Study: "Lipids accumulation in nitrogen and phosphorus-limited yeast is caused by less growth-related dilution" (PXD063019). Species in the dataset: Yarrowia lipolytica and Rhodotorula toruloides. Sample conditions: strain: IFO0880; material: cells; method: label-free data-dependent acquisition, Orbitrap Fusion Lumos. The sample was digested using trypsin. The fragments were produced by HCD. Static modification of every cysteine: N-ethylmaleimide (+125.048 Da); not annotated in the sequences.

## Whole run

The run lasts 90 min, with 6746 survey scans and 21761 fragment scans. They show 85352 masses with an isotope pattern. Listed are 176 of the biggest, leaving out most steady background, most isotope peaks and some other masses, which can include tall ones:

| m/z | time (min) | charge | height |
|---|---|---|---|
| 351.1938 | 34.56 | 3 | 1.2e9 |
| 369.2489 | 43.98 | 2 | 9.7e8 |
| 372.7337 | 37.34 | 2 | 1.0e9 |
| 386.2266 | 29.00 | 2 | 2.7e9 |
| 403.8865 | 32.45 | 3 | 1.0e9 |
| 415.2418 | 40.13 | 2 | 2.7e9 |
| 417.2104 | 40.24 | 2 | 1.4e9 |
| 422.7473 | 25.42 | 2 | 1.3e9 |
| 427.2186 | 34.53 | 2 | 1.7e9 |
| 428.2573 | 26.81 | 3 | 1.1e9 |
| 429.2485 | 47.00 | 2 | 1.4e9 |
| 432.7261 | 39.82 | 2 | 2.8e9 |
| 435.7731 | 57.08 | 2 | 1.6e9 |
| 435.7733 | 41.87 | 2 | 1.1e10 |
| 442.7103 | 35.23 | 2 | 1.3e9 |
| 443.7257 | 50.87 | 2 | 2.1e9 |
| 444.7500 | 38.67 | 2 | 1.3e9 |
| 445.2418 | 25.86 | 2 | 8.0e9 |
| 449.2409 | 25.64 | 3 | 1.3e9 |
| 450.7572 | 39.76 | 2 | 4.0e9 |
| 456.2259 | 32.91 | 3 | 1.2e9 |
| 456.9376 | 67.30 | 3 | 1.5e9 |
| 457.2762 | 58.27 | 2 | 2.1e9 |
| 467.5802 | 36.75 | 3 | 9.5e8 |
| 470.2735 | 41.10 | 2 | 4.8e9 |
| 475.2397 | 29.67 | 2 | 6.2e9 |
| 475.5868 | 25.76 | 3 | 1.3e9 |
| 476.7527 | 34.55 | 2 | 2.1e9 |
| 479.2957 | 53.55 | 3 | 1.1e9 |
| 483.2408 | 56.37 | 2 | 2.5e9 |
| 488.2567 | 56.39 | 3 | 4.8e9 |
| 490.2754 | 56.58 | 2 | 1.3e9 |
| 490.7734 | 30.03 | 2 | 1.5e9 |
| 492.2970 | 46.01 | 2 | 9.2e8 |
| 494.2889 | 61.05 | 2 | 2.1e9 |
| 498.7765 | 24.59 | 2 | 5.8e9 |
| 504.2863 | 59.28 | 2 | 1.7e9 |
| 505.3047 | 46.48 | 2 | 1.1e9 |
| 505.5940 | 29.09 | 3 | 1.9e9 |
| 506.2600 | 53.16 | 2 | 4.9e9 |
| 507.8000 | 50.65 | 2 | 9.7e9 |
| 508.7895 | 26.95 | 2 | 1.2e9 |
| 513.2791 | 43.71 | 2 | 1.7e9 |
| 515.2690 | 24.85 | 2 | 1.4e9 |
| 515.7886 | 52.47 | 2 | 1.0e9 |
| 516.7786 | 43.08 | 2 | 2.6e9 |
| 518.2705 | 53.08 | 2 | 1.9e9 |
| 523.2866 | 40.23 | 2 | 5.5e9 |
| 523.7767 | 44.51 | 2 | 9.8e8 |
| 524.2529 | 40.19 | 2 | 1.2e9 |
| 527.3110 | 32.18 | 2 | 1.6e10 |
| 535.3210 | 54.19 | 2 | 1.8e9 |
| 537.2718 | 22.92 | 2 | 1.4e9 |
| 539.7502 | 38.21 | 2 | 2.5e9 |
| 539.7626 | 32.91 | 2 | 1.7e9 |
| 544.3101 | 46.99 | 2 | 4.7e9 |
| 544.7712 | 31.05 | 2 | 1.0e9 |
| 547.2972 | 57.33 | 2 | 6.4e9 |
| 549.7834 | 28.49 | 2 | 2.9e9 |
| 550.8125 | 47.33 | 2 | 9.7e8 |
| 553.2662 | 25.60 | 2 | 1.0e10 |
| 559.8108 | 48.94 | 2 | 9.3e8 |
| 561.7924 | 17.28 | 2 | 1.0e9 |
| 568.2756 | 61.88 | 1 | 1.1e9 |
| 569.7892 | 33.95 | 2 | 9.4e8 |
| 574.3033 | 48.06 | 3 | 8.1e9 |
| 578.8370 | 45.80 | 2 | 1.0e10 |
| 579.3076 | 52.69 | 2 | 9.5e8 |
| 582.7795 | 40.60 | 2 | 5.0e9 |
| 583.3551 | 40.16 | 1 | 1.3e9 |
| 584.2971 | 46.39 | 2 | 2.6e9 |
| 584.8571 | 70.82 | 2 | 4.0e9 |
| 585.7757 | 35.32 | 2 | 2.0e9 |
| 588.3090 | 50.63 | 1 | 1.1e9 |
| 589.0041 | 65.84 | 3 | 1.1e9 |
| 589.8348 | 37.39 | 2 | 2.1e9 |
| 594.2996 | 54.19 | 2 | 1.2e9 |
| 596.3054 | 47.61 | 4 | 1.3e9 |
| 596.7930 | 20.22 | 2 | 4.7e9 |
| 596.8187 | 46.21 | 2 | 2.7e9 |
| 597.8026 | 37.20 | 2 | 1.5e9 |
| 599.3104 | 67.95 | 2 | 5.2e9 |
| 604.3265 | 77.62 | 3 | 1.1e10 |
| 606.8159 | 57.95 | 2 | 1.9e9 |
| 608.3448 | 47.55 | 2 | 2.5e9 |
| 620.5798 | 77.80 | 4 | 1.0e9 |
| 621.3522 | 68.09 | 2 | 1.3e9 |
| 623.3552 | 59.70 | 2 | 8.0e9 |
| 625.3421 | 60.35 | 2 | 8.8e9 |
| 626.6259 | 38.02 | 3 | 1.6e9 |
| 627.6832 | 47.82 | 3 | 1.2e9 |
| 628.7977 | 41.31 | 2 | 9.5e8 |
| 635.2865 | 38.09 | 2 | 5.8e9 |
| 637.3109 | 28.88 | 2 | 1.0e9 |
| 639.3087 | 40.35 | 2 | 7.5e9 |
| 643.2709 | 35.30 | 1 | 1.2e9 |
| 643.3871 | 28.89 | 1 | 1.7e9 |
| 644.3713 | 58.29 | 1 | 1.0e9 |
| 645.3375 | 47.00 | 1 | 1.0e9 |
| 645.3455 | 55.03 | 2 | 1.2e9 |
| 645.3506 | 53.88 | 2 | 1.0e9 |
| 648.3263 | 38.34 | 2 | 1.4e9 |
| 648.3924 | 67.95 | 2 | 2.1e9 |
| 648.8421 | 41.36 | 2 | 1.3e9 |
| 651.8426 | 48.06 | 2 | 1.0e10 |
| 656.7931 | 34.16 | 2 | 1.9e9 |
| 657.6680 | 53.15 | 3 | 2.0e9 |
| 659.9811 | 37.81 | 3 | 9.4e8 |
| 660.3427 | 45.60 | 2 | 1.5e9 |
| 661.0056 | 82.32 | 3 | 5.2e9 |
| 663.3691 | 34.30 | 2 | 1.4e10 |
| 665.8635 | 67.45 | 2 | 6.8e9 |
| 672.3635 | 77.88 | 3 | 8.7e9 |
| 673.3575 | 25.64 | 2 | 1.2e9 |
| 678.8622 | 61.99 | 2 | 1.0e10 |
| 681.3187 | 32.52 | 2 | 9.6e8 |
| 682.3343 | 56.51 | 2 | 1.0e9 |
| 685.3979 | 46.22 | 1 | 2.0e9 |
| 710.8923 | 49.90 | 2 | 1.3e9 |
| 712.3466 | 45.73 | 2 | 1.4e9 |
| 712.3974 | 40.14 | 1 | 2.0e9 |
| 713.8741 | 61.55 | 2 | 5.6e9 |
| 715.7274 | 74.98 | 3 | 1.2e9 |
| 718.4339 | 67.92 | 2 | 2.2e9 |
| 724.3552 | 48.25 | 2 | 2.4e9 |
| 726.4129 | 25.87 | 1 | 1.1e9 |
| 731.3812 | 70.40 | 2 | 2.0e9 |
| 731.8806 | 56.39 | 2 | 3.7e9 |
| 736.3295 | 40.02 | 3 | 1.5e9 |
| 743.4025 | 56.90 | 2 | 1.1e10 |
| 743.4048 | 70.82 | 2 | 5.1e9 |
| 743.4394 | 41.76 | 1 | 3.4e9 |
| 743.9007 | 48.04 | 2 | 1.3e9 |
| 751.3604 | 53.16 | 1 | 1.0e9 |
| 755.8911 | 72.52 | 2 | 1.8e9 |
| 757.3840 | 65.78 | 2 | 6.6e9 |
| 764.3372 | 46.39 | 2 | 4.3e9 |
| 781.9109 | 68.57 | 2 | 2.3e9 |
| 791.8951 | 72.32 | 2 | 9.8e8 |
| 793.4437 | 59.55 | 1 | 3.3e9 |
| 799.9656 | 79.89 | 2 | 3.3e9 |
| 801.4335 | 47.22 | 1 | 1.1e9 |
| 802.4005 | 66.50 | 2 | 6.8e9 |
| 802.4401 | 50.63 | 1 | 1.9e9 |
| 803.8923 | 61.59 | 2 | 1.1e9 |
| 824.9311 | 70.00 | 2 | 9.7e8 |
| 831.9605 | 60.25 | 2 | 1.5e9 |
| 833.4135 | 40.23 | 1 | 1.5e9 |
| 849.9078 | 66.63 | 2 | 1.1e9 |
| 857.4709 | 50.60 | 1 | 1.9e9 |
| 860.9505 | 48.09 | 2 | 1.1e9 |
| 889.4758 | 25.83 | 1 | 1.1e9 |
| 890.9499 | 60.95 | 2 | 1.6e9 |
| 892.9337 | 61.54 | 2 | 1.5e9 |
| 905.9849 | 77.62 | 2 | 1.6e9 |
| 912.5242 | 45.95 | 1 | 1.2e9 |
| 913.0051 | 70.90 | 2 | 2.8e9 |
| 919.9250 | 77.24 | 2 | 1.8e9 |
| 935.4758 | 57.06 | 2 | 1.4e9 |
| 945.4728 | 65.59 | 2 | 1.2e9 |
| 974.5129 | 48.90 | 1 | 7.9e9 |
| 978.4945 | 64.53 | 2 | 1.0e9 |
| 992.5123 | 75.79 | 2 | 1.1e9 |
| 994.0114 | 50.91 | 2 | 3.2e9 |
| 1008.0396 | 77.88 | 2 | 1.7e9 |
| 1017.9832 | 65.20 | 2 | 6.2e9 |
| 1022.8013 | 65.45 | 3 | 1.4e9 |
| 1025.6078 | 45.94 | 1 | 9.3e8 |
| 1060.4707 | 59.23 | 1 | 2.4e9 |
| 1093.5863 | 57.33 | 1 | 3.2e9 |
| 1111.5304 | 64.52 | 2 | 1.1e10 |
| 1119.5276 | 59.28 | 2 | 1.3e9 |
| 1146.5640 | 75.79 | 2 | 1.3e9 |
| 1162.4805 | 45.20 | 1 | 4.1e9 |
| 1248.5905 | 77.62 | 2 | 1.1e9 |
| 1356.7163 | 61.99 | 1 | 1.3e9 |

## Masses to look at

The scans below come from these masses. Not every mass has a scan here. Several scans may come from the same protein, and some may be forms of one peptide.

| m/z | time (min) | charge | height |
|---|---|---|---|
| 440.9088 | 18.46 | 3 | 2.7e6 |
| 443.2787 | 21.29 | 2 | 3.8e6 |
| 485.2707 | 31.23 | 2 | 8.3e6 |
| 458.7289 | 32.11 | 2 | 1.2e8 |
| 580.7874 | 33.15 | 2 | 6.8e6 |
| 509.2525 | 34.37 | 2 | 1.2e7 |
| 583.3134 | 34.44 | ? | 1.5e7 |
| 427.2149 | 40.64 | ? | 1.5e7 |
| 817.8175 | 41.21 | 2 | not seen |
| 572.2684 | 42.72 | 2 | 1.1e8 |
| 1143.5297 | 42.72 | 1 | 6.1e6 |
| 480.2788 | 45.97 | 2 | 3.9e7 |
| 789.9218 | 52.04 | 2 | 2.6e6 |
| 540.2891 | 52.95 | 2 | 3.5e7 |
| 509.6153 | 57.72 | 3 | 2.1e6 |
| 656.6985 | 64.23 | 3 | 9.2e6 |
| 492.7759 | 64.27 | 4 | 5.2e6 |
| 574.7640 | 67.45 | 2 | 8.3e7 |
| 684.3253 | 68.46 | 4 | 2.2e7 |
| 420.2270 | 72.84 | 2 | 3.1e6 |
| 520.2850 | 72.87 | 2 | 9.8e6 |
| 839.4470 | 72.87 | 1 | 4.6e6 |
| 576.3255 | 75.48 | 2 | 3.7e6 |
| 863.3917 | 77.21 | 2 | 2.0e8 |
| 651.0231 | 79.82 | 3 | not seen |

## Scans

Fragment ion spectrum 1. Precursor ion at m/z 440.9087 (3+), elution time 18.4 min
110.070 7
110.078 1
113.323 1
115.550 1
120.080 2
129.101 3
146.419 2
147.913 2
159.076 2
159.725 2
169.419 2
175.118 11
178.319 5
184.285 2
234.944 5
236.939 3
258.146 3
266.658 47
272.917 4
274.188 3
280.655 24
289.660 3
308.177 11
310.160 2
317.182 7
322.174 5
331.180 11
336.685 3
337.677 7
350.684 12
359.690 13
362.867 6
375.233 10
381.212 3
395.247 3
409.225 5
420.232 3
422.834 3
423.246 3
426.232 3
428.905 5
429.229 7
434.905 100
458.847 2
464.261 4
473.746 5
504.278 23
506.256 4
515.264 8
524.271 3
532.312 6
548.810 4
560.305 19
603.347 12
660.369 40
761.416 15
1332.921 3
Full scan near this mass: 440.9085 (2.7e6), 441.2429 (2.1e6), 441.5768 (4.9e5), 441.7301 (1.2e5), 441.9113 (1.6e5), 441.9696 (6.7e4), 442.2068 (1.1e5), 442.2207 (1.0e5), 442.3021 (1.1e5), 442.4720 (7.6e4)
Peak labels:
175.118 → y1 +R
274.188 → y2 +V
375.233 → y3 +T
504.278 → y4 +E
603.347 → y5 +V
660.369 → y6 +G
761.416 → y7 +T
381.212 → y7^2+
310.160 → b2 +RH[Oxidation]
423.246 → b3 +L
560.305 → b4 +H
280.655 → b4^2+
331.180 → b5^2+ +T
359.690 → b6^2+ +G
409.225 → b7^2+ +V
473.746 → b8^2+ +E
524.271 → b9^2+ +T
322.174 → b5-18^2+
350.684 → b6-18^2+
515.264 → b9-18^2+
395.247 → a3
532.312 → a4
434.905 → precursor-18^3+
159.076 → TG internal
258.146 → TGV internal
110.070 → imm H
Best match: RH[Oxidation]LHTGVETVR 75%
From: RHTO0S03e05314g1_1 (RHTO0S_03e05314g, A0A061AM10), if the peptide is right

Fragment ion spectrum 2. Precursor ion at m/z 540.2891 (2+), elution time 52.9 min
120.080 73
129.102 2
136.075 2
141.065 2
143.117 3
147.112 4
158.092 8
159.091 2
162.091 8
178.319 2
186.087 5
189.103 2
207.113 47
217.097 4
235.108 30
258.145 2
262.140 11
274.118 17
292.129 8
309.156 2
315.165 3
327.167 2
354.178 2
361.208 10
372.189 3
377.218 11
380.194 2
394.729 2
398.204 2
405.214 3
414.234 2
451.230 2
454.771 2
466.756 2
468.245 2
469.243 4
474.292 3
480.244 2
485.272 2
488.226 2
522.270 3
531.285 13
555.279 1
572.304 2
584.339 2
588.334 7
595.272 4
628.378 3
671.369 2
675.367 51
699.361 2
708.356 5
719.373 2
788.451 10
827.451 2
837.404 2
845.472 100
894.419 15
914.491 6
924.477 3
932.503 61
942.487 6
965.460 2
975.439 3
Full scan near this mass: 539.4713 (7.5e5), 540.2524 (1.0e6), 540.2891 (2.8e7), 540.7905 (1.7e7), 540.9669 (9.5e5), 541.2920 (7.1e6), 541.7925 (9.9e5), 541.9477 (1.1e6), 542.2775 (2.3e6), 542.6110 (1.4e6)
Peak labels:
147.112 → y1 +K
262.140 → y2 +D
361.208 → y3 +V
474.292 → y4 +I
588.334 → y5 +N
675.367 → y6 +S
788.451 → y7 +L
394.729 → y7^2+
845.472 → y8 +G
932.503 → y9 +S
466.756 → y9^2+
235.108 → b2 +FS
292.129 → b3 +G
405.214 → b4 +L
719.373 → b7 +SNI
129.102 → y1-18
414.234 → y8-18^2+
914.491 → y9-18
217.097 → b2-18
274.118 → b3-18
207.113 → a2
377.218 → a4
531.285 → precursor-18^2+
258.145 → SGL internal
315.165 → LSN internal
372.189 → GLSN internal
120.080 → imm F
Best match: FSGLSNIVDK 99%
From: Exocyst complex component Sec10-domain containing protein (AAT19DRAFT_13923, A0A2T0AA71)

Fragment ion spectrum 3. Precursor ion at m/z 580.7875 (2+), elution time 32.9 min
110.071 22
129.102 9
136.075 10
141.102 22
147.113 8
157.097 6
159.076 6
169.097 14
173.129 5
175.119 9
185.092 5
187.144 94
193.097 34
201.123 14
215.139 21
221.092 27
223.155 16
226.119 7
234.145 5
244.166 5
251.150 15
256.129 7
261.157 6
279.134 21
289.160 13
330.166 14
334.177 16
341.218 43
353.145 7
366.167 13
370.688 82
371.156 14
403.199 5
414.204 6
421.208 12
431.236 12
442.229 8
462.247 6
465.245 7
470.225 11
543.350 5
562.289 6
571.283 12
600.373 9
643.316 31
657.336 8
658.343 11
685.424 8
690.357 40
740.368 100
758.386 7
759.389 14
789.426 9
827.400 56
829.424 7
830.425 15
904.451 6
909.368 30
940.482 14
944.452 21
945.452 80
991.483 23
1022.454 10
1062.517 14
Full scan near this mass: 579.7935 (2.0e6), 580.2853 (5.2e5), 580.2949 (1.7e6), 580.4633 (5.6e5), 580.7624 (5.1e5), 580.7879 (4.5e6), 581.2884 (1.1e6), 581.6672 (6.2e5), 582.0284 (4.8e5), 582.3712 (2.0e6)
Peak labels:
175.119 → y1 +R
431.236 → y3 +QQ
643.316 → y5 +PD
740.368 → y6 +P
370.688 → y6^2+
827.400 → y7 +S
414.204 → y7^2+
940.482 → y8 +L
221.092 → b2 +GY
334.177 → b3 +L
421.208 → b4 +S
403.199 → b4-18
193.097 → a2
136.075 → imm Y
Best match: GYLSPPDQQR 99%
From: Alpha/Beta hydrolase fold (FGENESH: predicted gene_8.225, A0A0K3CFL3)
Probably co-isolated: TLDATGQMPPK (2+), giving y1 147.113, b2 215.139, y2 244.166, b3 330.166, y3 341.218, y6 657.336, y7 758.386, y8 829.424, y9 944.452

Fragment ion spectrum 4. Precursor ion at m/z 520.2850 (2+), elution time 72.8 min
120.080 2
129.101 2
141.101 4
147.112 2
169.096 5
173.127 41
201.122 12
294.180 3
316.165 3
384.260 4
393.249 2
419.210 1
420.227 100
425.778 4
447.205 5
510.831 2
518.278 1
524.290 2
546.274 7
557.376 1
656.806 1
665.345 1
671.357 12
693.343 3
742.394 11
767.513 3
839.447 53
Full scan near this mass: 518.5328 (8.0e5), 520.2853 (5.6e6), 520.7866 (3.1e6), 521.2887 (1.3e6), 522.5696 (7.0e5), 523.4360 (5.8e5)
Peak labels:
147.112 → y1 +K
294.180 → y2 +F
393.249 → y3 +V
524.290 → y4 +M
671.357 → y5 +F
742.394 → y6 +A
839.447 → y7 +P
420.227 → y7^2+
201.122 → b2 +TV
129.101 → y1-18
173.127 → a2
141.101 → PA-28 internal
169.096 → PA internal
316.165 → PAF internal
447.205 → PAFM internal
546.274 → PAFMV internal
693.343 → PAFMVF internal
120.080 → imm F
Best match: TVPAFMVFK 99%
From: Thioredoxin (RHTO0S_12e04412g, A0A061B941)

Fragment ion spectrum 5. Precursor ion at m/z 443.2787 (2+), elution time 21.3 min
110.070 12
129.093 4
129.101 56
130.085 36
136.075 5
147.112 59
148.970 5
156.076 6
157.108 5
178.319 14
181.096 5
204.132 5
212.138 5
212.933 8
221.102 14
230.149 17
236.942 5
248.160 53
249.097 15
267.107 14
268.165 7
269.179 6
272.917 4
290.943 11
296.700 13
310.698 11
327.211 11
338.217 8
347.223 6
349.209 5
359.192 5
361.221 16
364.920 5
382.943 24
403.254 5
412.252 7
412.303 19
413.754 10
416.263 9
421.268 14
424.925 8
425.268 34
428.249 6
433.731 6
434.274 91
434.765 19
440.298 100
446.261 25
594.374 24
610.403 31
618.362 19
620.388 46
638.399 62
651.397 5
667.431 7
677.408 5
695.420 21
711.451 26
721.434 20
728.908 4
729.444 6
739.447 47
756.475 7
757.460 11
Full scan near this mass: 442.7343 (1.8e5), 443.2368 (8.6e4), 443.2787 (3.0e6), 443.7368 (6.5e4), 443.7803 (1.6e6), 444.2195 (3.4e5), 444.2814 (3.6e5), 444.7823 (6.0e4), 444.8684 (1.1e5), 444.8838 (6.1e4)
Peak labels:
147.112 → y1 +K
248.160 → y2 +T
349.209 → y3 +T
446.261 → y4 +P
729.444 → y7 +AVL
327.211 → b3 +RAV
440.298 → b4 +L
269.179 → b5^2+ +P
638.399 → b6 +T
739.447 → b7 +T
129.101 → y1-18
130.085 → y1-17
230.149 → y2-18
428.249 → y4-18
212.138 → b4-17^2+
620.388 → b6-18
310.698 → b6-18^2+
721.434 → b7-18
361.221 → b7-18^2+
412.303 → a4
610.403 → a6
711.451 → a7
434.274 → precursor-18^2+
434.765 → precursor-17^2+
Best match: RAVLPTTK 99%
From: Nrap protein-domain containing protein (FGENESH: predicted gene_2.164, A0A0K3C608)

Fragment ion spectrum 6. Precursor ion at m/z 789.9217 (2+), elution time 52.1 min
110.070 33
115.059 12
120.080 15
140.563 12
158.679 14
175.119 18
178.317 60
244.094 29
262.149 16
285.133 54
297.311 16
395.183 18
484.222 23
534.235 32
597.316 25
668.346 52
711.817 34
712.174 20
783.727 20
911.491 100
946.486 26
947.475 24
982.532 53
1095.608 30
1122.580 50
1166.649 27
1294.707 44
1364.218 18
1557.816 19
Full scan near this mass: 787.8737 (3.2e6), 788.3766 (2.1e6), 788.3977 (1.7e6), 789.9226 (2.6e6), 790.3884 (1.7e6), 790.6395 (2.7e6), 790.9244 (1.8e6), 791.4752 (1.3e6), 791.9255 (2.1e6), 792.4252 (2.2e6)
Peak labels:
175.119 → y1 +R
262.149 → y2 +S
911.491 → y9
982.532 → y10 +A
1095.608 → y11 +L
1166.649 → y12 +A
1294.707 → y13 +Q
285.133 → b2 +HF
484.222 → b4 +QA
597.316 → b5 +L
668.346 → b6 +A
395.183 → b3-18
110.070 → imm H
120.080 → imm F
Best match: HFQALAPEPAALASR 99%
From: Nrap protein-domain containing protein (FGENESH: predicted gene_2.164, A0A0K3C608)

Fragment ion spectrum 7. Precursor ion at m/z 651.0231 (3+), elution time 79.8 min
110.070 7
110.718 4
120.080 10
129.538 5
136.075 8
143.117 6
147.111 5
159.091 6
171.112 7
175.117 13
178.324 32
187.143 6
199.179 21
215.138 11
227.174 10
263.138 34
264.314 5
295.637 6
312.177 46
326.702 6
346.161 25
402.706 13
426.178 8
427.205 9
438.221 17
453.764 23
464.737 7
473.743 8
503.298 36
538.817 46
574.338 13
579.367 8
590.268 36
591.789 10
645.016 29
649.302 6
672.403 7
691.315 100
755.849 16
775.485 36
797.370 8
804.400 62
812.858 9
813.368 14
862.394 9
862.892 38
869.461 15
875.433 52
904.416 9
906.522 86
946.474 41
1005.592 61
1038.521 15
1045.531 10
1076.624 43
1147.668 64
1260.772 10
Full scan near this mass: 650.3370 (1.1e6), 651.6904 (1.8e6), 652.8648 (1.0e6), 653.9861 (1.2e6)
Peak labels:
175.117 → y1 +R
312.177 → y2 +H
427.205 → y3 +D
590.268 → y4 +Y
295.637 → y4^2+
691.315 → y5 +T
346.161 → y5^2+
804.400 → y6 +L
402.706 → y6^2+
875.433 → y7 +A
438.221 → y7^2+
946.474 → y8 +A
473.743 → y8^2+
1045.531 → y9 +V
579.367 → b5
775.485 → b7 +PV
906.522 → b8 +M
453.764 → b8^2+
1005.592 → b9 +V
503.298 → b9^2+
1076.624 → b10 +A
538.817 → b10^2+
1147.668 → b11 +A
574.338 → b11^2+
464.737 → y8-18^2+
672.403 → b13-18^2+
645.016 → precursor-18^3+
143.117 → VA-28 internal
171.112 → VA internal
187.143 → LT-28 internal
215.138 → LT internal
110.070 → imm H
136.075 → imm Y
Best match: [Gln->pyro-Glu]-QIVVRPVMVAALTYDHR 99%
From: dihydrolipoyllysine-residue succinyltransferase (AAT19DRAFT_12116, A0A2T0AFC5)

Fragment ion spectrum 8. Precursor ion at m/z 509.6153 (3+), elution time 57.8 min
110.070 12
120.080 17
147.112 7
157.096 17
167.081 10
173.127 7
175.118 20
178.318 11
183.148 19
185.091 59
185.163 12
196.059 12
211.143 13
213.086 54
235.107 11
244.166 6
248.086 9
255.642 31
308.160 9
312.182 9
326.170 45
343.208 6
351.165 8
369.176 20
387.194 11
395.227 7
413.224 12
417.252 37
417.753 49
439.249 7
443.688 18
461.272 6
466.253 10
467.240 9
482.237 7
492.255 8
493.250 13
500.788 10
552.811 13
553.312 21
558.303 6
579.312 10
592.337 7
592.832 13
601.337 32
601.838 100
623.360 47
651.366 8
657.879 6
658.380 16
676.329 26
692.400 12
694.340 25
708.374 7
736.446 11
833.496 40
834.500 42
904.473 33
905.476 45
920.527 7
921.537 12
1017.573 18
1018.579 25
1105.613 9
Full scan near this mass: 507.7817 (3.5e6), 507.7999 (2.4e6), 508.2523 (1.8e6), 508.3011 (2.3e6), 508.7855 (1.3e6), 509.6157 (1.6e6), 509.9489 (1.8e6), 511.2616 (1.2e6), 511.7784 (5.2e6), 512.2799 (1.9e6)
Peak labels:
175.118 → y1 +R
413.224 → y3 +TH
255.642 → y4^2+ +P
623.360 → y5 +L
736.446 → y6 +I
833.496 → y7 +P
417.252 → y7^2+
920.527 → y8 +S
552.811 → y10^2+ +SP
601.337 → y11^2+ +P
657.879 → y12^2+ +L
213.086 → b2 +DP
326.170 → b3 +L
694.340 → b7
904.473 → b9 +PI
493.250 → y4-17
592.337 → y11-18^2+
308.160 → b3-18
676.329 → b7-18
185.091 → a2
183.148 → PL-28 internal
211.143 → PL internal
369.176 → PSPS internal
395.227 → PLPS internal
579.312 → PLPSPS internal
110.070 → imm H
834.500 → y7 iso1
Best match: DPLPSPSPILPTHR 99%
From: RHTO0S03e05314g1_1 (RHTO0S_03e05314g, A0A061AM10)

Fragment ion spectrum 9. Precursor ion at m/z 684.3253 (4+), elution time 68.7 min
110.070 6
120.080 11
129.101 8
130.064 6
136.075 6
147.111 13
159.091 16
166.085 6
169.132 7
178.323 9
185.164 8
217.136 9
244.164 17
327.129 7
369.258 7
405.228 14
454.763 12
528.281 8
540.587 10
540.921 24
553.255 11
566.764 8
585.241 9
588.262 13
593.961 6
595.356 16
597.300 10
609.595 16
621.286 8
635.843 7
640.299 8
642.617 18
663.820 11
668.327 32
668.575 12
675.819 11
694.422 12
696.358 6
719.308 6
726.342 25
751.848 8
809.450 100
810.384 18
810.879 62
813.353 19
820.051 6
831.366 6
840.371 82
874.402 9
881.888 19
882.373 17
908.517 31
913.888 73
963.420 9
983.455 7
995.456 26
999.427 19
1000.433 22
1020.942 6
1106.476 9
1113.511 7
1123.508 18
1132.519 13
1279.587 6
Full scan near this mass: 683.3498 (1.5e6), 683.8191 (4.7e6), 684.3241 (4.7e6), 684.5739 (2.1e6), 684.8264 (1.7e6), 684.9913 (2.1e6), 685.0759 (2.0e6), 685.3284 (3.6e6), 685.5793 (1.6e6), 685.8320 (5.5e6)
Peak labels:
147.111 → y1 +K
995.456 → y8
1132.519 → y9 +H
566.764 → y9^2+
1279.587 → y10 +F
640.299 → y10^2+
675.819 → y11^2+ +A
726.342 → y12^2+ +T
840.371 → y13^2+ +C
913.888 → y14^2+ +M[Oxidation]
609.595 → y14^3+
963.420 → y15^2+ +V
642.617 → y15^3+
1020.942 → y16^2+ +D
874.402 → y21^3+
369.258 → b3 +LVR
595.356 → b5 +PE
694.422 → b6 +V
809.450 → b7 +D
405.228 → b7^2+
908.517 → b8 +V
454.763 → b8^2+
528.281 → b9^2+ +M[Oxidation]
129.101 → y1-18
831.366 → y13-18^2+
881.888 → y14-64^2+
185.164 → a2
668.327 → precursor-64^4+
110.070 → imm H
120.080 → imm F
668.575 → precursor-64^4+ iso1
Best match: LVRPEVDVM[Oxidation]CTAFHDNEETFLK 99%
From: Albumin (ALB, P02768, Homo sapiens), a common contaminant

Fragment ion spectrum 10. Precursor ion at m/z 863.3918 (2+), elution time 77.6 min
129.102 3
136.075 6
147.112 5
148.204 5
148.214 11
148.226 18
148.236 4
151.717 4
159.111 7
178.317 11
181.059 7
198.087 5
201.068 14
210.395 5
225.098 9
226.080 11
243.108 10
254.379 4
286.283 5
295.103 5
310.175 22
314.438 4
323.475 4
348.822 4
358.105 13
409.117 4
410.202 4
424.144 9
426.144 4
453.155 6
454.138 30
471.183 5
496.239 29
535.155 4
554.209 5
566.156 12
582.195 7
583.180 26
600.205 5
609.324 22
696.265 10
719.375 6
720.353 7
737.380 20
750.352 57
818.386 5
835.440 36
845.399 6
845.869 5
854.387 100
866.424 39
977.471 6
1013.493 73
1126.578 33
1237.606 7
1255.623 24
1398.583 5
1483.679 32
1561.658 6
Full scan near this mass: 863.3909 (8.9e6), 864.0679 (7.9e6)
Peak labels:
147.112 → y1 +K
310.175 → y2 +Y
496.239 → y4 +GE
609.324 → y5 +L
737.380 → y6 +Q
866.424 → y7 +E
1013.493 → y8 +F
1126.578 → y9 +L
1255.623 → y10 +E
1483.679 → y11 +C
243.108 → b2 +QN
600.205 → b4 +CE
129.102 → y1-18
719.375 → y6-18
720.353 → y6-17
1237.606 → y10-18
225.098 → b2-18
226.080 → b2-17
453.155 → b3-18
454.138 → b3-17
582.195 → b4-18
583.180 → b4-17
696.265 → b5-17
1398.583 → b11-18
1561.658 → b12-18
854.387 → precursor-18^2+
358.105 → CE internal
136.075 → imm Y
Best match: QNCELFEQLGEYK 99%
From: Albumin (ALB, P02768, Homo sapiens), a common contaminant

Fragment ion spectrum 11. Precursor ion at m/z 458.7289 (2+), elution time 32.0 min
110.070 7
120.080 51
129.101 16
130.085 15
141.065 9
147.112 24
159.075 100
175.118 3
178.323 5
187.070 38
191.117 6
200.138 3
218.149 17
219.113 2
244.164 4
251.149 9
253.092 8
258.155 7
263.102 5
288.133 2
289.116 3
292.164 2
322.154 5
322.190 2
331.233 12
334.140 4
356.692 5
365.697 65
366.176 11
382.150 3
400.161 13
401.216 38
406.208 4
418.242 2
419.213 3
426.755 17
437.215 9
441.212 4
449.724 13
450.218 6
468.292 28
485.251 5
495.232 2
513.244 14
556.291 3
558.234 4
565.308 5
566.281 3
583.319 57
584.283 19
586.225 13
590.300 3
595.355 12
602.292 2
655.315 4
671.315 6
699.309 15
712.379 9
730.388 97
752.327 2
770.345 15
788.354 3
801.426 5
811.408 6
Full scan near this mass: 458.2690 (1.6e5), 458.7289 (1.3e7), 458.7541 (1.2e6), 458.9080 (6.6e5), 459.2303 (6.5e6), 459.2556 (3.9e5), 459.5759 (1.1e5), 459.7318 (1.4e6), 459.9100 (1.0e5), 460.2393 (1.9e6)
Peak labels:
147.112 → y1 +K
218.149 → y2 +A
331.233 → y3 +L
468.292 → y4 +H
583.319 → y5 +D
292.164 → y5^2+
730.388 → y6 +F
365.697 → y6^2+
801.426 → y7 +A
401.216 → y7^2+
187.070 → b2 +DA
334.140 → b3 +F
586.225 → b5 +DH
699.309 → b6 +L
770.345 → b7 +A
129.101 → y1-18
130.085 → y1-17
200.138 → y2-18
565.308 → y5-18
712.379 → y6-18
356.692 → y6-18^2+
159.075 → a2
558.234 → a5
671.315 → a6
449.724 → precursor-18^2+
450.218 → precursor-17^2+
191.117 → AF-28 internal
219.113 → AF internal
251.149 → HL internal
253.092 → DH internal
263.102 → FD internal
366.176 → DHL internal
400.161 → FDH internal
437.215 → DHLA internal
513.244 → FDHL internal
110.070 → imm H
120.080 → imm F
Best match: DAFDHLAK 99%
From: BY PROTMAP: gi|472585147|gb|EMS22713.1| protein of gelsolin famlily [Rhodosporidium toruloides NP11] gi|647400088|emb|CDR45193.1| RHTO0S10e06546g1_1 [Rhodosporidium toruloides] (FGENESH: predicted gene_6.133, A0A0K3CFR5)

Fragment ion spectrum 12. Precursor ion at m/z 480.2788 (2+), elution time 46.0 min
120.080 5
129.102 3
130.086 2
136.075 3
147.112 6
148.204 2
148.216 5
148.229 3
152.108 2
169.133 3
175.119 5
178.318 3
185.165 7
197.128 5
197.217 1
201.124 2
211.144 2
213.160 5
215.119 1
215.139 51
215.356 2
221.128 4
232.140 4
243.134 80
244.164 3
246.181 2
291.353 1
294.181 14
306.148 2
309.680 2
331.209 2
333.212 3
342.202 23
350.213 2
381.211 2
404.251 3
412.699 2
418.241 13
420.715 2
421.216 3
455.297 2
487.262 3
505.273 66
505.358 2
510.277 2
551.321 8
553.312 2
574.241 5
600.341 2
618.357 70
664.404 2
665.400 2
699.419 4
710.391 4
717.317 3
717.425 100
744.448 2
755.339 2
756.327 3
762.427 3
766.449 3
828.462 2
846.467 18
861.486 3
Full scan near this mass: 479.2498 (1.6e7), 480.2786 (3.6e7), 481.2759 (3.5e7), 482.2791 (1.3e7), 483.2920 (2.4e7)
Peak labels:
175.119 → y1 +R
232.140 → y2 +G
331.209 → y3 +V
418.241 → y4 +S
505.273 → y5 +S
618.357 → y6 +L
309.680 → y6^2+
717.425 → y7 +V
846.467 → y8 +E
243.134 → b2 +LE
342.202 → b3 +V
487.262 → y5-18
600.341 → y6-18
699.419 → y7-18
350.213 → y7-18^2+
828.462 → y8-18
215.139 → a2
185.165 → VL-28 internal
201.124 → LS internal
213.160 → VL internal
Best match: LEVLSSVGR 99%
From: PCI domain-containing protein (FGENESH: predicted gene_6.287, A0A0K3CCL8)
Probably co-isolated: MRDNGPTIFASVK (3+), giving y1 147.112, y2 246.181, y3 333.212, y4 404.251, y5 551.321, b5 574.241, y6 664.404

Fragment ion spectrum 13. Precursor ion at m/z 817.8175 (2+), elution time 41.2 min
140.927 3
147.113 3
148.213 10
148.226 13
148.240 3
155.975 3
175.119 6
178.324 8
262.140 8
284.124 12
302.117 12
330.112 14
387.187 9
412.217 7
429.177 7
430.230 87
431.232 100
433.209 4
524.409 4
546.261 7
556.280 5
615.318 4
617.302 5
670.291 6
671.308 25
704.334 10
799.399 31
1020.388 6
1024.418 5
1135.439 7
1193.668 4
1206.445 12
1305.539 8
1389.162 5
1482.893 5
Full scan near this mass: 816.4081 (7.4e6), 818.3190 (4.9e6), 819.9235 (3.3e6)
Peak labels:
147.113 → y1 +K
262.140 → y2 +D
1020.388 → y8
1135.439 → y9 +D
1206.445 → y10 +A
1305.539 → y11 +V
330.112 → b2 +TC
429.177 → b3 +V
302.117 → a2
Best match: TCVADESAENCDK 99%
From: Albumin (ALB, P02768, Homo sapiens), a common contaminant

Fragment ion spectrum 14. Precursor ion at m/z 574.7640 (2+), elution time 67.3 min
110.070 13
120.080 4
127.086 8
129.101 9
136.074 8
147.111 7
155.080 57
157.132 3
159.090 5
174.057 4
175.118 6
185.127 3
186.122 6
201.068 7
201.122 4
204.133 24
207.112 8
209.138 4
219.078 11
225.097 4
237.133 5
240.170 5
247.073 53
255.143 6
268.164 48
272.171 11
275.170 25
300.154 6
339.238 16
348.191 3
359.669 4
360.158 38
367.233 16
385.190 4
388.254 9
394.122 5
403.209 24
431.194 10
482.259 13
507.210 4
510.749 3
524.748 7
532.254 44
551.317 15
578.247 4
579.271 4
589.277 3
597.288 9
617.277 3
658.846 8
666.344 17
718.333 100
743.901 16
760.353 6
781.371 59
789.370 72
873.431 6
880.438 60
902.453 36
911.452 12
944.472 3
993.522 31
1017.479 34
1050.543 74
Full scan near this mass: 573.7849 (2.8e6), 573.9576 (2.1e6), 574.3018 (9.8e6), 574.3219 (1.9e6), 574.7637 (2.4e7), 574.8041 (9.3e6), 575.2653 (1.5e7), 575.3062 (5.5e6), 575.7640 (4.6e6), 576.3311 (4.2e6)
Peak labels:
175.118 → y1 +R
272.171 → y2 +P
403.209 → y3 +M
532.254 → y4 +E
718.333 → y5 +W
359.669 → y5^2+
789.370 → y6 +A
902.453 → y7 +L
1017.479 → y8 +D
247.073 → b2 +MD
360.158 → b3 +L
431.194 → b4 +A
617.277 → b5 +W
255.143 → y2-17
219.078 → a2
589.277 → a5
157.132 → LA-28 internal
185.127 → LA internal
300.154 → DLA internal
159.090 → imm W
Best match: MDLAWEMPR 99%
From: Nrap protein-domain containing protein (FGENESH: predicted gene_2.164, A0A0K3C608)

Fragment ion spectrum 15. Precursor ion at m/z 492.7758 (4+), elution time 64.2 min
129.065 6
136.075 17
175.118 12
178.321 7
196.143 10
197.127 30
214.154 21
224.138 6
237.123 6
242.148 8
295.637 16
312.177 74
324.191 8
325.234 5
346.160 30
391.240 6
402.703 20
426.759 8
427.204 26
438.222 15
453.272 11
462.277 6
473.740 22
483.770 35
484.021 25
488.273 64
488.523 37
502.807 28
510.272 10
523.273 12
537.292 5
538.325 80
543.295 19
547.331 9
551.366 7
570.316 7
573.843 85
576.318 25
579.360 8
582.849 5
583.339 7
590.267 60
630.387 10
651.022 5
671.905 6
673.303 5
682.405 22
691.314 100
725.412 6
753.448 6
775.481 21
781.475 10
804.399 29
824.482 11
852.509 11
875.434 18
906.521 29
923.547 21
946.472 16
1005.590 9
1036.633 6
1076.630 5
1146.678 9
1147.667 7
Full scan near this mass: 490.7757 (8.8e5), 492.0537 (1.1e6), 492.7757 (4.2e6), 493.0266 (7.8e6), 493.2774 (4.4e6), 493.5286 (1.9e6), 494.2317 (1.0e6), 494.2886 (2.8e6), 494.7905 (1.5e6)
Compared with scan 7, this peptide measures about 17.03 Da heavier. Shared peaks include that scan's y5, y5^2+, y6, y6^2+, y7, y7^2+, y8 and y8^2+. Moved by the same mass, divided by the ion's charge: that scan's b8 to 923.547, b8^2+ to 462.277, b10^2+ to 547.331, b11^2+ to 582.849.
Peak labels:
175.118 → y1 +R
312.177 → y2 +H
427.204 → y3 +D
590.267 → y4 +Y
295.637 → y4^2+
691.314 → y5 +T
346.160 → y5^2+
804.399 → y6 +L
402.703 → y6^2+
875.434 → y7 +A
438.222 → y7^2+
946.472 → y8 +A
473.740 → y8^2+
523.273 → y9^2+ +V
510.272 → y13^3+
543.295 → y14^3+ +V
576.318 → y15^3+ +V
242.148 → b2 +QI
923.547 → b8
462.277 → b8^2+
547.331 → b10^2+ +VA
582.849 → b11^2+ +A
673.303 → y5-18
224.138 → b2-18
324.191 → b3-17
579.360 → b5-17
775.481 → b7-17
906.521 → b8-17
453.272 → b8-18^2+
1005.590 → b9-17
502.807 → b9-18^2+
1076.630 → b10-17
538.325 → b10-18^2+
1146.678 → b11-18
1147.667 → b11-17
573.843 → b11-18^2+
630.387 → b12-18^2+
214.154 → a2
488.273 → precursor-18^4+
488.523 → precursor-17^4+
197.127 → PV internal
136.075 → imm Y
Best match: QIVVRPVMVAALTYDHR 99%
From: dihydrolipoyllysine-residue succinyltransferase (AAT19DRAFT_12116, A0A2T0AFC5)

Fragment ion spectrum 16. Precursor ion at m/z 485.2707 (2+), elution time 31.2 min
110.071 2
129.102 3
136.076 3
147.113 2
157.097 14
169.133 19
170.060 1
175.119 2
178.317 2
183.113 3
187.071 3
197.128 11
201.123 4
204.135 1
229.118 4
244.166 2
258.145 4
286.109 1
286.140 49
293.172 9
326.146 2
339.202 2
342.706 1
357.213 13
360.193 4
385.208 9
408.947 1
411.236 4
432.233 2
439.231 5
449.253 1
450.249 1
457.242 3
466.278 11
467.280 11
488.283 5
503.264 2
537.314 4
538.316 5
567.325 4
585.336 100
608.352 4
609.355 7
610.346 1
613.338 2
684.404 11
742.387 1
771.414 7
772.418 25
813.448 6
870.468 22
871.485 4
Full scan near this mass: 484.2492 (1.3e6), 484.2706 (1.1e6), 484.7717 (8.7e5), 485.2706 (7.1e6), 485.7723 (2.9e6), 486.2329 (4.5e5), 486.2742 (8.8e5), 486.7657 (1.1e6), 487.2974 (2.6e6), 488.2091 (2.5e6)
Peak labels:
147.113 → y1 +K
488.283 → y6
585.336 → y7 +P
293.172 → y7^2+
684.404 → y8 +V
342.706 → y8^2+
813.448 → y9 +E
870.468 → y10 +G
157.097 → b2 +VG
286.140 → b3 +E
385.208 → b4 +V
357.213 → y4-17
129.102 → a2
258.145 → a3
169.133 → VP-28 internal
187.071 → GE internal
197.128 → VP internal
201.123 → EV-28 internal
229.118 → EV internal
326.146 → PGGGG internal
439.231 → PGGGGL internal
Best match: VGEVPGGGGLK 99%
From: Alpha/Beta hydrolase fold (FGENESH: predicted gene_8.225, A0A0K3CFL3)

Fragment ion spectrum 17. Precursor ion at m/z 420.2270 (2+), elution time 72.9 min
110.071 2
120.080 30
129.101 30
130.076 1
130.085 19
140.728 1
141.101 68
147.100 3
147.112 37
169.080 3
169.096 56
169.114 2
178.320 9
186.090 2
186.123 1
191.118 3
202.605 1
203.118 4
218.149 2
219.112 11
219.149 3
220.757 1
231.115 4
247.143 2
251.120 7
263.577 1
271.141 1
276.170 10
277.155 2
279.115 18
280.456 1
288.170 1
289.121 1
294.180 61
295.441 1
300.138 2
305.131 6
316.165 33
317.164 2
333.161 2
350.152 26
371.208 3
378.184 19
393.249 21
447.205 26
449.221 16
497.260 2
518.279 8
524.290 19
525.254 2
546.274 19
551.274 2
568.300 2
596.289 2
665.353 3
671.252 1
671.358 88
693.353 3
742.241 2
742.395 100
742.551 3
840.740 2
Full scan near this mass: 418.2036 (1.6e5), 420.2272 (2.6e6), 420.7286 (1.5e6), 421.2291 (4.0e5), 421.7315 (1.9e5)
Compared with scan 4, this peptide measures about 200.12 Da lighter. Shared peaks include that scan's y1, y2, y3, y4, y5 and y6.
Peak labels:
147.112 → y1 +K
294.180 → y2 +F
393.249 → y3 +V
524.290 → y4 +M
671.358 → y5 +F
742.395 → y6 +A
169.096 → b2 +PA
316.165 → b3 +F
447.205 → b4 +M
546.274 → b5 +V
129.101 → y1-18
130.085 → y1-17
276.170 → y2-18
277.155 → y2-17
141.101 → a2
288.170 → a3
518.279 → a5
191.118 → AF-28 internal
219.112 → AF internal
219.149 → VF-28 internal
231.115 → MV internal
247.143 → VF internal
251.120 → FM-28 internal
279.115 → FM internal
350.152 → AFM internal
378.184 → FMV internal
449.221 → AFMV internal
525.254 → FMVF internal
120.080 → imm F
Best match: PAFMVFK 99%
From: Thioredoxin (RHTO0S_12e04412g, A0A061B941)

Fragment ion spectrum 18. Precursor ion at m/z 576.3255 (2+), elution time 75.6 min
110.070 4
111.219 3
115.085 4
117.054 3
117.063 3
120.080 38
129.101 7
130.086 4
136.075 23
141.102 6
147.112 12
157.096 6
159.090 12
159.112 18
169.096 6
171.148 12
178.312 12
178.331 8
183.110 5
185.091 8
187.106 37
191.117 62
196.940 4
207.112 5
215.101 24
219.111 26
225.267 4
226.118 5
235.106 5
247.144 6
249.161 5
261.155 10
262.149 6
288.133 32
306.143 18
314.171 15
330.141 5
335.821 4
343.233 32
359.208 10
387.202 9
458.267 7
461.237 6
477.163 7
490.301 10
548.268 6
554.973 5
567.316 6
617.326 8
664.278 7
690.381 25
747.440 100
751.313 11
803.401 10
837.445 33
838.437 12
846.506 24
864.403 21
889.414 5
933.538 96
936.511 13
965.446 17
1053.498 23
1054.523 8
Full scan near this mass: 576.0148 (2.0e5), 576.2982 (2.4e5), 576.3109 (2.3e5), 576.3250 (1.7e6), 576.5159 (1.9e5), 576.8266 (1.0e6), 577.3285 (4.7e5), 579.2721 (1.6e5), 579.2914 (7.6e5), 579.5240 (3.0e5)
Peak labels:
147.112 → y1 +K
343.233 → y3 +PV
490.301 → y4 +F
747.440 → y7 +GLS
846.506 → y8 +V
933.538 → y9 +S
219.111 → b2 +AF
306.143 → b3 +S
129.101 → y1-18
130.086 → y1-17
458.267 → y9-18^2+
288.133 → b3-18
387.202 → b4-18
191.117 → a2
567.316 → precursor-18^2+
157.096 → VG internal
159.112 → SV-28 internal
169.096 → SV-18 internal
187.106 → SV internal
207.112 → FS-28 internal
235.106 → FS internal
120.080 → imm F
Best match: AFSVGLSFPVK 99%
From: Nrap protein-domain containing protein (FGENESH: predicted gene_2.164, A0A0K3C608)

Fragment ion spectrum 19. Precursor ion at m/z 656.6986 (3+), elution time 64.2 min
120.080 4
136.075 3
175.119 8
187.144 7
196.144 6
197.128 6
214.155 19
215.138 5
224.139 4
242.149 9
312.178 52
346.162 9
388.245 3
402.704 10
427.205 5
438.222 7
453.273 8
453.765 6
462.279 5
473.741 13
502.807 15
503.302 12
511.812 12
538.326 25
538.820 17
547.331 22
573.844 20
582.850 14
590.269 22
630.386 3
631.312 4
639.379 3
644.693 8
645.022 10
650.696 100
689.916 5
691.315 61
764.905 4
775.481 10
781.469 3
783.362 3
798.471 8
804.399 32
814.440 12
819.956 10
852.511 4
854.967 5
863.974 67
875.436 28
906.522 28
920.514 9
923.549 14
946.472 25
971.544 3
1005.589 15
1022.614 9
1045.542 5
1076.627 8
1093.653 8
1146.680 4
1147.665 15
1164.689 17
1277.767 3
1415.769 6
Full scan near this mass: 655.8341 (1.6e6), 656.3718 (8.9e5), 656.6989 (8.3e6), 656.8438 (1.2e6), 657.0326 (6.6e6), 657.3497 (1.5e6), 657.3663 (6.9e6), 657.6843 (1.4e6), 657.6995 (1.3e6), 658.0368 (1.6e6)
Same neutral mass as scan 15, in a different charge state and at about the same time. The peaks in common include that scan's y5, y5^2+, y6, y6^2+, y7, y7^2+, y8 and y8^2+.
Peak labels:
175.119 → y1 +R
312.178 → y2 +H
427.205 → y3 +D
590.269 → y4 +Y
691.315 → y5 +T
346.162 → y5^2+
804.399 → y6 +L
402.704 → y6^2+
875.436 → y7 +A
438.222 → y7^2+
946.472 → y8 +A
473.741 → y8^2+
1045.542 → y9 +V
764.905 → y13^2+
814.440 → y14^2+ +V
863.974 → y15^2+ +V
920.514 → y16^2+ +I
242.149 → b2 +QI
923.549 → b8
462.279 → b8^2+
1022.614 → b9 +V
511.812 → b9^2+
1093.653 → b10 +A
547.331 → b10^2+
1164.689 → b11 +A
582.850 → b11^2+
1277.767 → b12 +L
689.916 → b13^2+ +T
854.967 → y15-18^2+
224.139 → b2-18
775.481 → b7-17
388.245 → b7-17^2+
906.522 → b8-17
453.273 → b8-18^2+
453.765 → b8-17^2+
1005.589 → b9-17
502.807 → b9-18^2+
503.302 → b9-17^2+
1076.627 → b10-17
538.326 → b10-18^2+
538.820 → b10-17^2+
1146.680 → b11-18
1147.665 → b11-17
573.844 → b11-18^2+
630.386 → b12-18^2+
819.956 → b15-18^2+
214.155 → a2
650.696 → precursor-18^3+
187.144 → LT-28 internal
197.128 → PV internal
215.138 → LT internal
136.075 → imm Y
Best match: QIVVRPVMVAALTYDHR 99%
From: dihydrolipoyllysine-residue succinyltransferase (AAT19DRAFT_12116, A0A2T0AFC5)

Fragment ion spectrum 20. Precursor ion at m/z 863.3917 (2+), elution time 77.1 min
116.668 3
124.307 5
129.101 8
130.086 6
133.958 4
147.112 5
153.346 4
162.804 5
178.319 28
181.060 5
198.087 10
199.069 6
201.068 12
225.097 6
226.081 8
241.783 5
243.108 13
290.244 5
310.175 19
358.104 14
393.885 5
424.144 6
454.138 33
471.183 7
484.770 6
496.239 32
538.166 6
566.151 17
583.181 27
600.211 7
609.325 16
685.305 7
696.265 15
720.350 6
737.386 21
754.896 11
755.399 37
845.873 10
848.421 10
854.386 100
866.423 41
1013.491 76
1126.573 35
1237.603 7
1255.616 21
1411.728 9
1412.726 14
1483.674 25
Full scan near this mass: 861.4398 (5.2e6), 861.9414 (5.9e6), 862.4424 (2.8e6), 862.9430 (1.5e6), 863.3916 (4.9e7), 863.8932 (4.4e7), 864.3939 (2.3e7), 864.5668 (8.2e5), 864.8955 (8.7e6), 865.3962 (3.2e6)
The same precursor as scan 10 and at about the same time. Shared peaks include that scan's y4, y5, y6, y7, y8, y9, y10 and y11.
Peak labels:
147.112 → y1 +K
310.175 → y2 +Y
496.239 → y4 +GE
609.325 → y5 +L
737.386 → y6 +Q
866.423 → y7 +E
1013.491 → y8 +F
1126.573 → y9 +L
1255.616 → y10 +E
1483.674 → y11 +C
243.108 → b2 +QN
600.211 → b4 +CE
129.101 → y1-18
130.086 → y1-17
720.350 → y6-17
848.421 → y7-18
1237.603 → y10-18
225.097 → b2-18
226.081 → b2-17
454.138 → b3-17
583.181 → b4-17
696.265 → b5-17
854.386 → precursor-18^2+
358.104 → CE internal
Best match: QNCELFEQLGEYK 99%
From: Albumin (ALB, P02768, Homo sapiens), a common contaminant

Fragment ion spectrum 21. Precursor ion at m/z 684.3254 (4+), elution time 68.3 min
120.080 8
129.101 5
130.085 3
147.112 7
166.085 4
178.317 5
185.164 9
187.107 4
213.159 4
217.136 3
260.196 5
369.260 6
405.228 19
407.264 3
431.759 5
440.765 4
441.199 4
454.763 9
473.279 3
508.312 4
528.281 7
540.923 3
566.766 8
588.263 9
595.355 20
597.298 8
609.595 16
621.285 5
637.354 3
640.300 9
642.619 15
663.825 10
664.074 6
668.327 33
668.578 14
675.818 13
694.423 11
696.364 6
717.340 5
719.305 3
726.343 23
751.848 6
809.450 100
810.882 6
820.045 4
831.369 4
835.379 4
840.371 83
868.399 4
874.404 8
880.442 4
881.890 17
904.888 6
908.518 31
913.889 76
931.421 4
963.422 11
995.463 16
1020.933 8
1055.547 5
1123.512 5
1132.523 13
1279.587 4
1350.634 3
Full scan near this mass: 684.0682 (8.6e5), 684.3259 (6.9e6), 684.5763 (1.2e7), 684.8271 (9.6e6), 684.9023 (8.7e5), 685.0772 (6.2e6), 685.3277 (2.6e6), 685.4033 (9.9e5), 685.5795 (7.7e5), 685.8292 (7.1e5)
The same precursor as scan 9 and at about the same time. Shared peaks include that scan's y12^2+, y13^2+, y14^2+, y14^3+, y15^2+, y15^3+, y16^2+ and y21^3+.
Peak labels:
147.112 → y1 +K
260.196 → y2 +L
407.264 → y3 +F
508.312 → y4 +T
637.354 → y5 +E
880.442 → y7 +NE
995.463 → y8 +D
1132.523 → y9 +H
566.766 → y9^2+
1279.587 → y10 +F
640.300 → y10^2+
1350.634 → y11 +A
675.818 → y11^2+
726.343 → y12^2+ +T
840.371 → y13^2+ +C
913.889 → y14^2+ +M[Oxidation]
609.595 → y14^3+
963.422 → y15^2+ +V
642.619 → y15^3+
1020.933 → y16^2+ +D
874.404 → y21^3+
213.159 → b2 +LV
369.260 → b3 +R
595.355 → b5 +PE
694.423 → b6 +V
809.450 → b7 +D
405.228 → b7^2+
908.518 → b8 +V
454.763 → b8^2+
1055.547 → b9 +M[Oxidation]
528.281 → b9^2+
129.101 → y1-18
130.085 → y1-17
717.340 → y12-18^2+
831.369 → y13-18^2+
881.890 → y14-64^2+
904.888 → y14-18^2+
931.421 → y15-64^2+
185.164 → a2
668.327 → precursor-64^4+
441.199 → PEVD internal
120.080 → imm F
668.578 → precursor-64^4+ iso1
Best match: LVRPEVDVM[Oxidation]CTAFHDNEETFLK 99%
From: Albumin (ALB, P02768, Homo sapiens), a common contaminant

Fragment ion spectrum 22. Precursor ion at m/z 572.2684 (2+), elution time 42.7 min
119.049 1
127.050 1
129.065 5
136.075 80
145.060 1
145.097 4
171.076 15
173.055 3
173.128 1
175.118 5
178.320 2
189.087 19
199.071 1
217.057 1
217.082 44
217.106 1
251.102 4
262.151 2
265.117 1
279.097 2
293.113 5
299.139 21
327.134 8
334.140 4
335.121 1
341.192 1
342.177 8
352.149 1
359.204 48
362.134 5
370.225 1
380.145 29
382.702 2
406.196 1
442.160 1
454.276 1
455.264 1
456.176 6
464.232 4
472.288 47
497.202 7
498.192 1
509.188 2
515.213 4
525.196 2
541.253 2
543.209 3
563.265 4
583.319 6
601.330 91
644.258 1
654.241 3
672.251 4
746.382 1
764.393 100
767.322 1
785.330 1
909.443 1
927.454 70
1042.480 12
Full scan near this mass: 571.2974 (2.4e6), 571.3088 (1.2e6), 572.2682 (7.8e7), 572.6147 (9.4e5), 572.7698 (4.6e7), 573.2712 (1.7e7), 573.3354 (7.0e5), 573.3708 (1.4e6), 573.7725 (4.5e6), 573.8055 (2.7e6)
Peak labels:
175.118 → y1 +R
262.151 → y2 +S
359.204 → y3 +P
472.288 → y4 +L
601.330 → y5 +E
764.393 → y6 +Y
382.702 → y6^2+
927.454 → y7 +Y
464.232 → y7^2+
1042.480 → y8 +D
217.082 → b2 +TD
380.145 → b3 +Y
543.209 → b4 +Y
672.251 → b5 +E
785.330 → b6 +L
341.192 → y3-18
342.177 → y3-17
454.276 → y4-18
455.264 → y4-17
583.319 → y5-18
746.382 → y6-18
909.443 → y7-18
199.071 → b2-18
362.134 → b3-18
525.196 → b4-18
654.241 → b5-18
767.322 → b6-18
189.087 → a2
352.149 → a3
515.213 → a4
644.258 → a5
563.265 → precursor-18^2+
251.102 → DY-28 internal
265.117 → YE-28 internal
279.097 → DY internal
293.113 → YE internal
299.139 → YY-28 internal
327.134 → YY internal
406.196 → YEL internal
442.160 → DYY internal
456.176 → YYE internal
136.075 → imm Y
Best match: TDYYELPSR 99%
From: GPN-loop GTPase (FGENESH: predicted gene_9.443, A0A0K3CPX6)

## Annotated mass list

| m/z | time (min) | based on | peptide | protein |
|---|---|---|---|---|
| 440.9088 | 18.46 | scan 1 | RH[Oxidation]LHTGVETVR (uncertain) | RHTO0S03e05314g1_1 (A0A061AM10), if the peptide is right |
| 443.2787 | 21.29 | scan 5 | RAVLPTTK | Nrap protein-domain containing protein (A0A0K3C608) |
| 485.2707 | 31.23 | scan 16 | VGEVPGGGGLK | Alpha/Beta hydrolase fold (A0A0K3CFL3) |
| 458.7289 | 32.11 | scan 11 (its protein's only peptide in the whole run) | DAFDHLAK | BY PROTMAP: gi|472585147|gb|EMS22713.1| protein of gelsolin famlily [Rhodosporidium toruloides NP11] gi|647400088|emb|CDR45193.1| RHTO0S10e06546g1_1 [Rhodosporidium toruloides] (A0A0K3CFR5) (rests on one peptide) |
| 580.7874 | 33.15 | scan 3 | GYLSPPDQQR | Alpha/Beta hydrolase fold (A0A0K3CFL3) |
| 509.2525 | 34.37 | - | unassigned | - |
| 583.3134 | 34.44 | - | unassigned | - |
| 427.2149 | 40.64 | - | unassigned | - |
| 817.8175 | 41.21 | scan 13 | TCVADESAENCDK | ALB of Homo sapiens, a contaminant |
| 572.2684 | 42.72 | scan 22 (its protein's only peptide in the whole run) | TDYYELPSR | GPN-loop GTPase (A0A0K3CPX6) (rests on one peptide) |
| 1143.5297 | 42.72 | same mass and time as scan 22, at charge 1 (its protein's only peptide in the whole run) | TDYYELPSR | GPN-loop GTPase (A0A0K3CPX6) (rests on one peptide) |
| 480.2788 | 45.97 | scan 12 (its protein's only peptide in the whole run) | LEVLSSVGR | PCI domain-containing protein (A0A0K3CCL8) (rests on one peptide) |
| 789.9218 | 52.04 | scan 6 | HFQALAPEPAALASR | Nrap protein-domain containing protein (A0A0K3C608) |
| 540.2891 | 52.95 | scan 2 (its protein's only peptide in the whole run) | FSGLSNIVDK | Exocyst complex component Sec10-domain containing protein (A0A2T0AA71) (rests on one peptide) |
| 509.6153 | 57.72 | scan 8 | DPLPSPSPILPTHR | RHTO0S03e05314g1_1 (A0A061AM10) |
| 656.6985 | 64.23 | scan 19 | QIVVRPVMVAALTYDHR | dihydrolipoyllysine-residue succinyltransferase (A0A2T0AFC5) |
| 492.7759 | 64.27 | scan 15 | QIVVRPVMVAALTYDHR | dihydrolipoyllysine-residue succinyltransferase (A0A2T0AFC5) |
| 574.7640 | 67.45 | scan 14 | MDLAWEMPR | Nrap protein-domain containing protein (A0A0K3C608) |
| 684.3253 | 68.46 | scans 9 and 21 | LVRPEVDVM[Oxidation]CTAFHDNEETFLK | ALB of Homo sapiens, a contaminant |
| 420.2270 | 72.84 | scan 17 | PAFMVFK | Thioredoxin (A0A061B941) |
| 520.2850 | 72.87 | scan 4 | TVPAFMVFK | Thioredoxin (A0A061B941) |
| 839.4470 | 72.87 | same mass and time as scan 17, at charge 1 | PAFMVFK | Thioredoxin (A0A061B941) |
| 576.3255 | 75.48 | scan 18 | AFSVGLSFPVK | Nrap protein-domain containing protein (A0A0K3C608) |
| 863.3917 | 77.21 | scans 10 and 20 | QNCELFEQLGEYK | ALB of Homo sapiens, a contaminant |
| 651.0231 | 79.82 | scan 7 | [Gln->pyro-Glu]-QIVVRPVMVAALTYDHR | dihydrolipoyllysine-residue succinyltransferase (A0A2T0AFC5) |

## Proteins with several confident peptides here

- Scans 3 and 16: 2 peptides of Alpha/Beta hydrolase fold (FGENESH: predicted gene_8.225, A0A0K3CFL3). These scans cover residues 549-558 and 710-720 of its 773 residues.
- Scans 4 and 17: 2 peptides of Thioredoxin (RHTO0S_12e04412g, A0A061B941). These scans cover residues 74-82 of its 108 residues.
- Scans 5, 6, 14 and 18: 4 peptides of Nrap protein-domain containing protein (FGENESH: predicted gene_2.164, A0A0K3C608). These scans cover residues 257-265, 1076-1083, 1178-1192 and 1260-1270 of its 1308 residues.
- Scans 9, 10, 13, 20 and 21: 3 peptides of Albumin (ALB, P02768, Homo sapiens), a common contaminant. These scans cover residues 76-88, 139-160 and 414-426 of its 609 residues.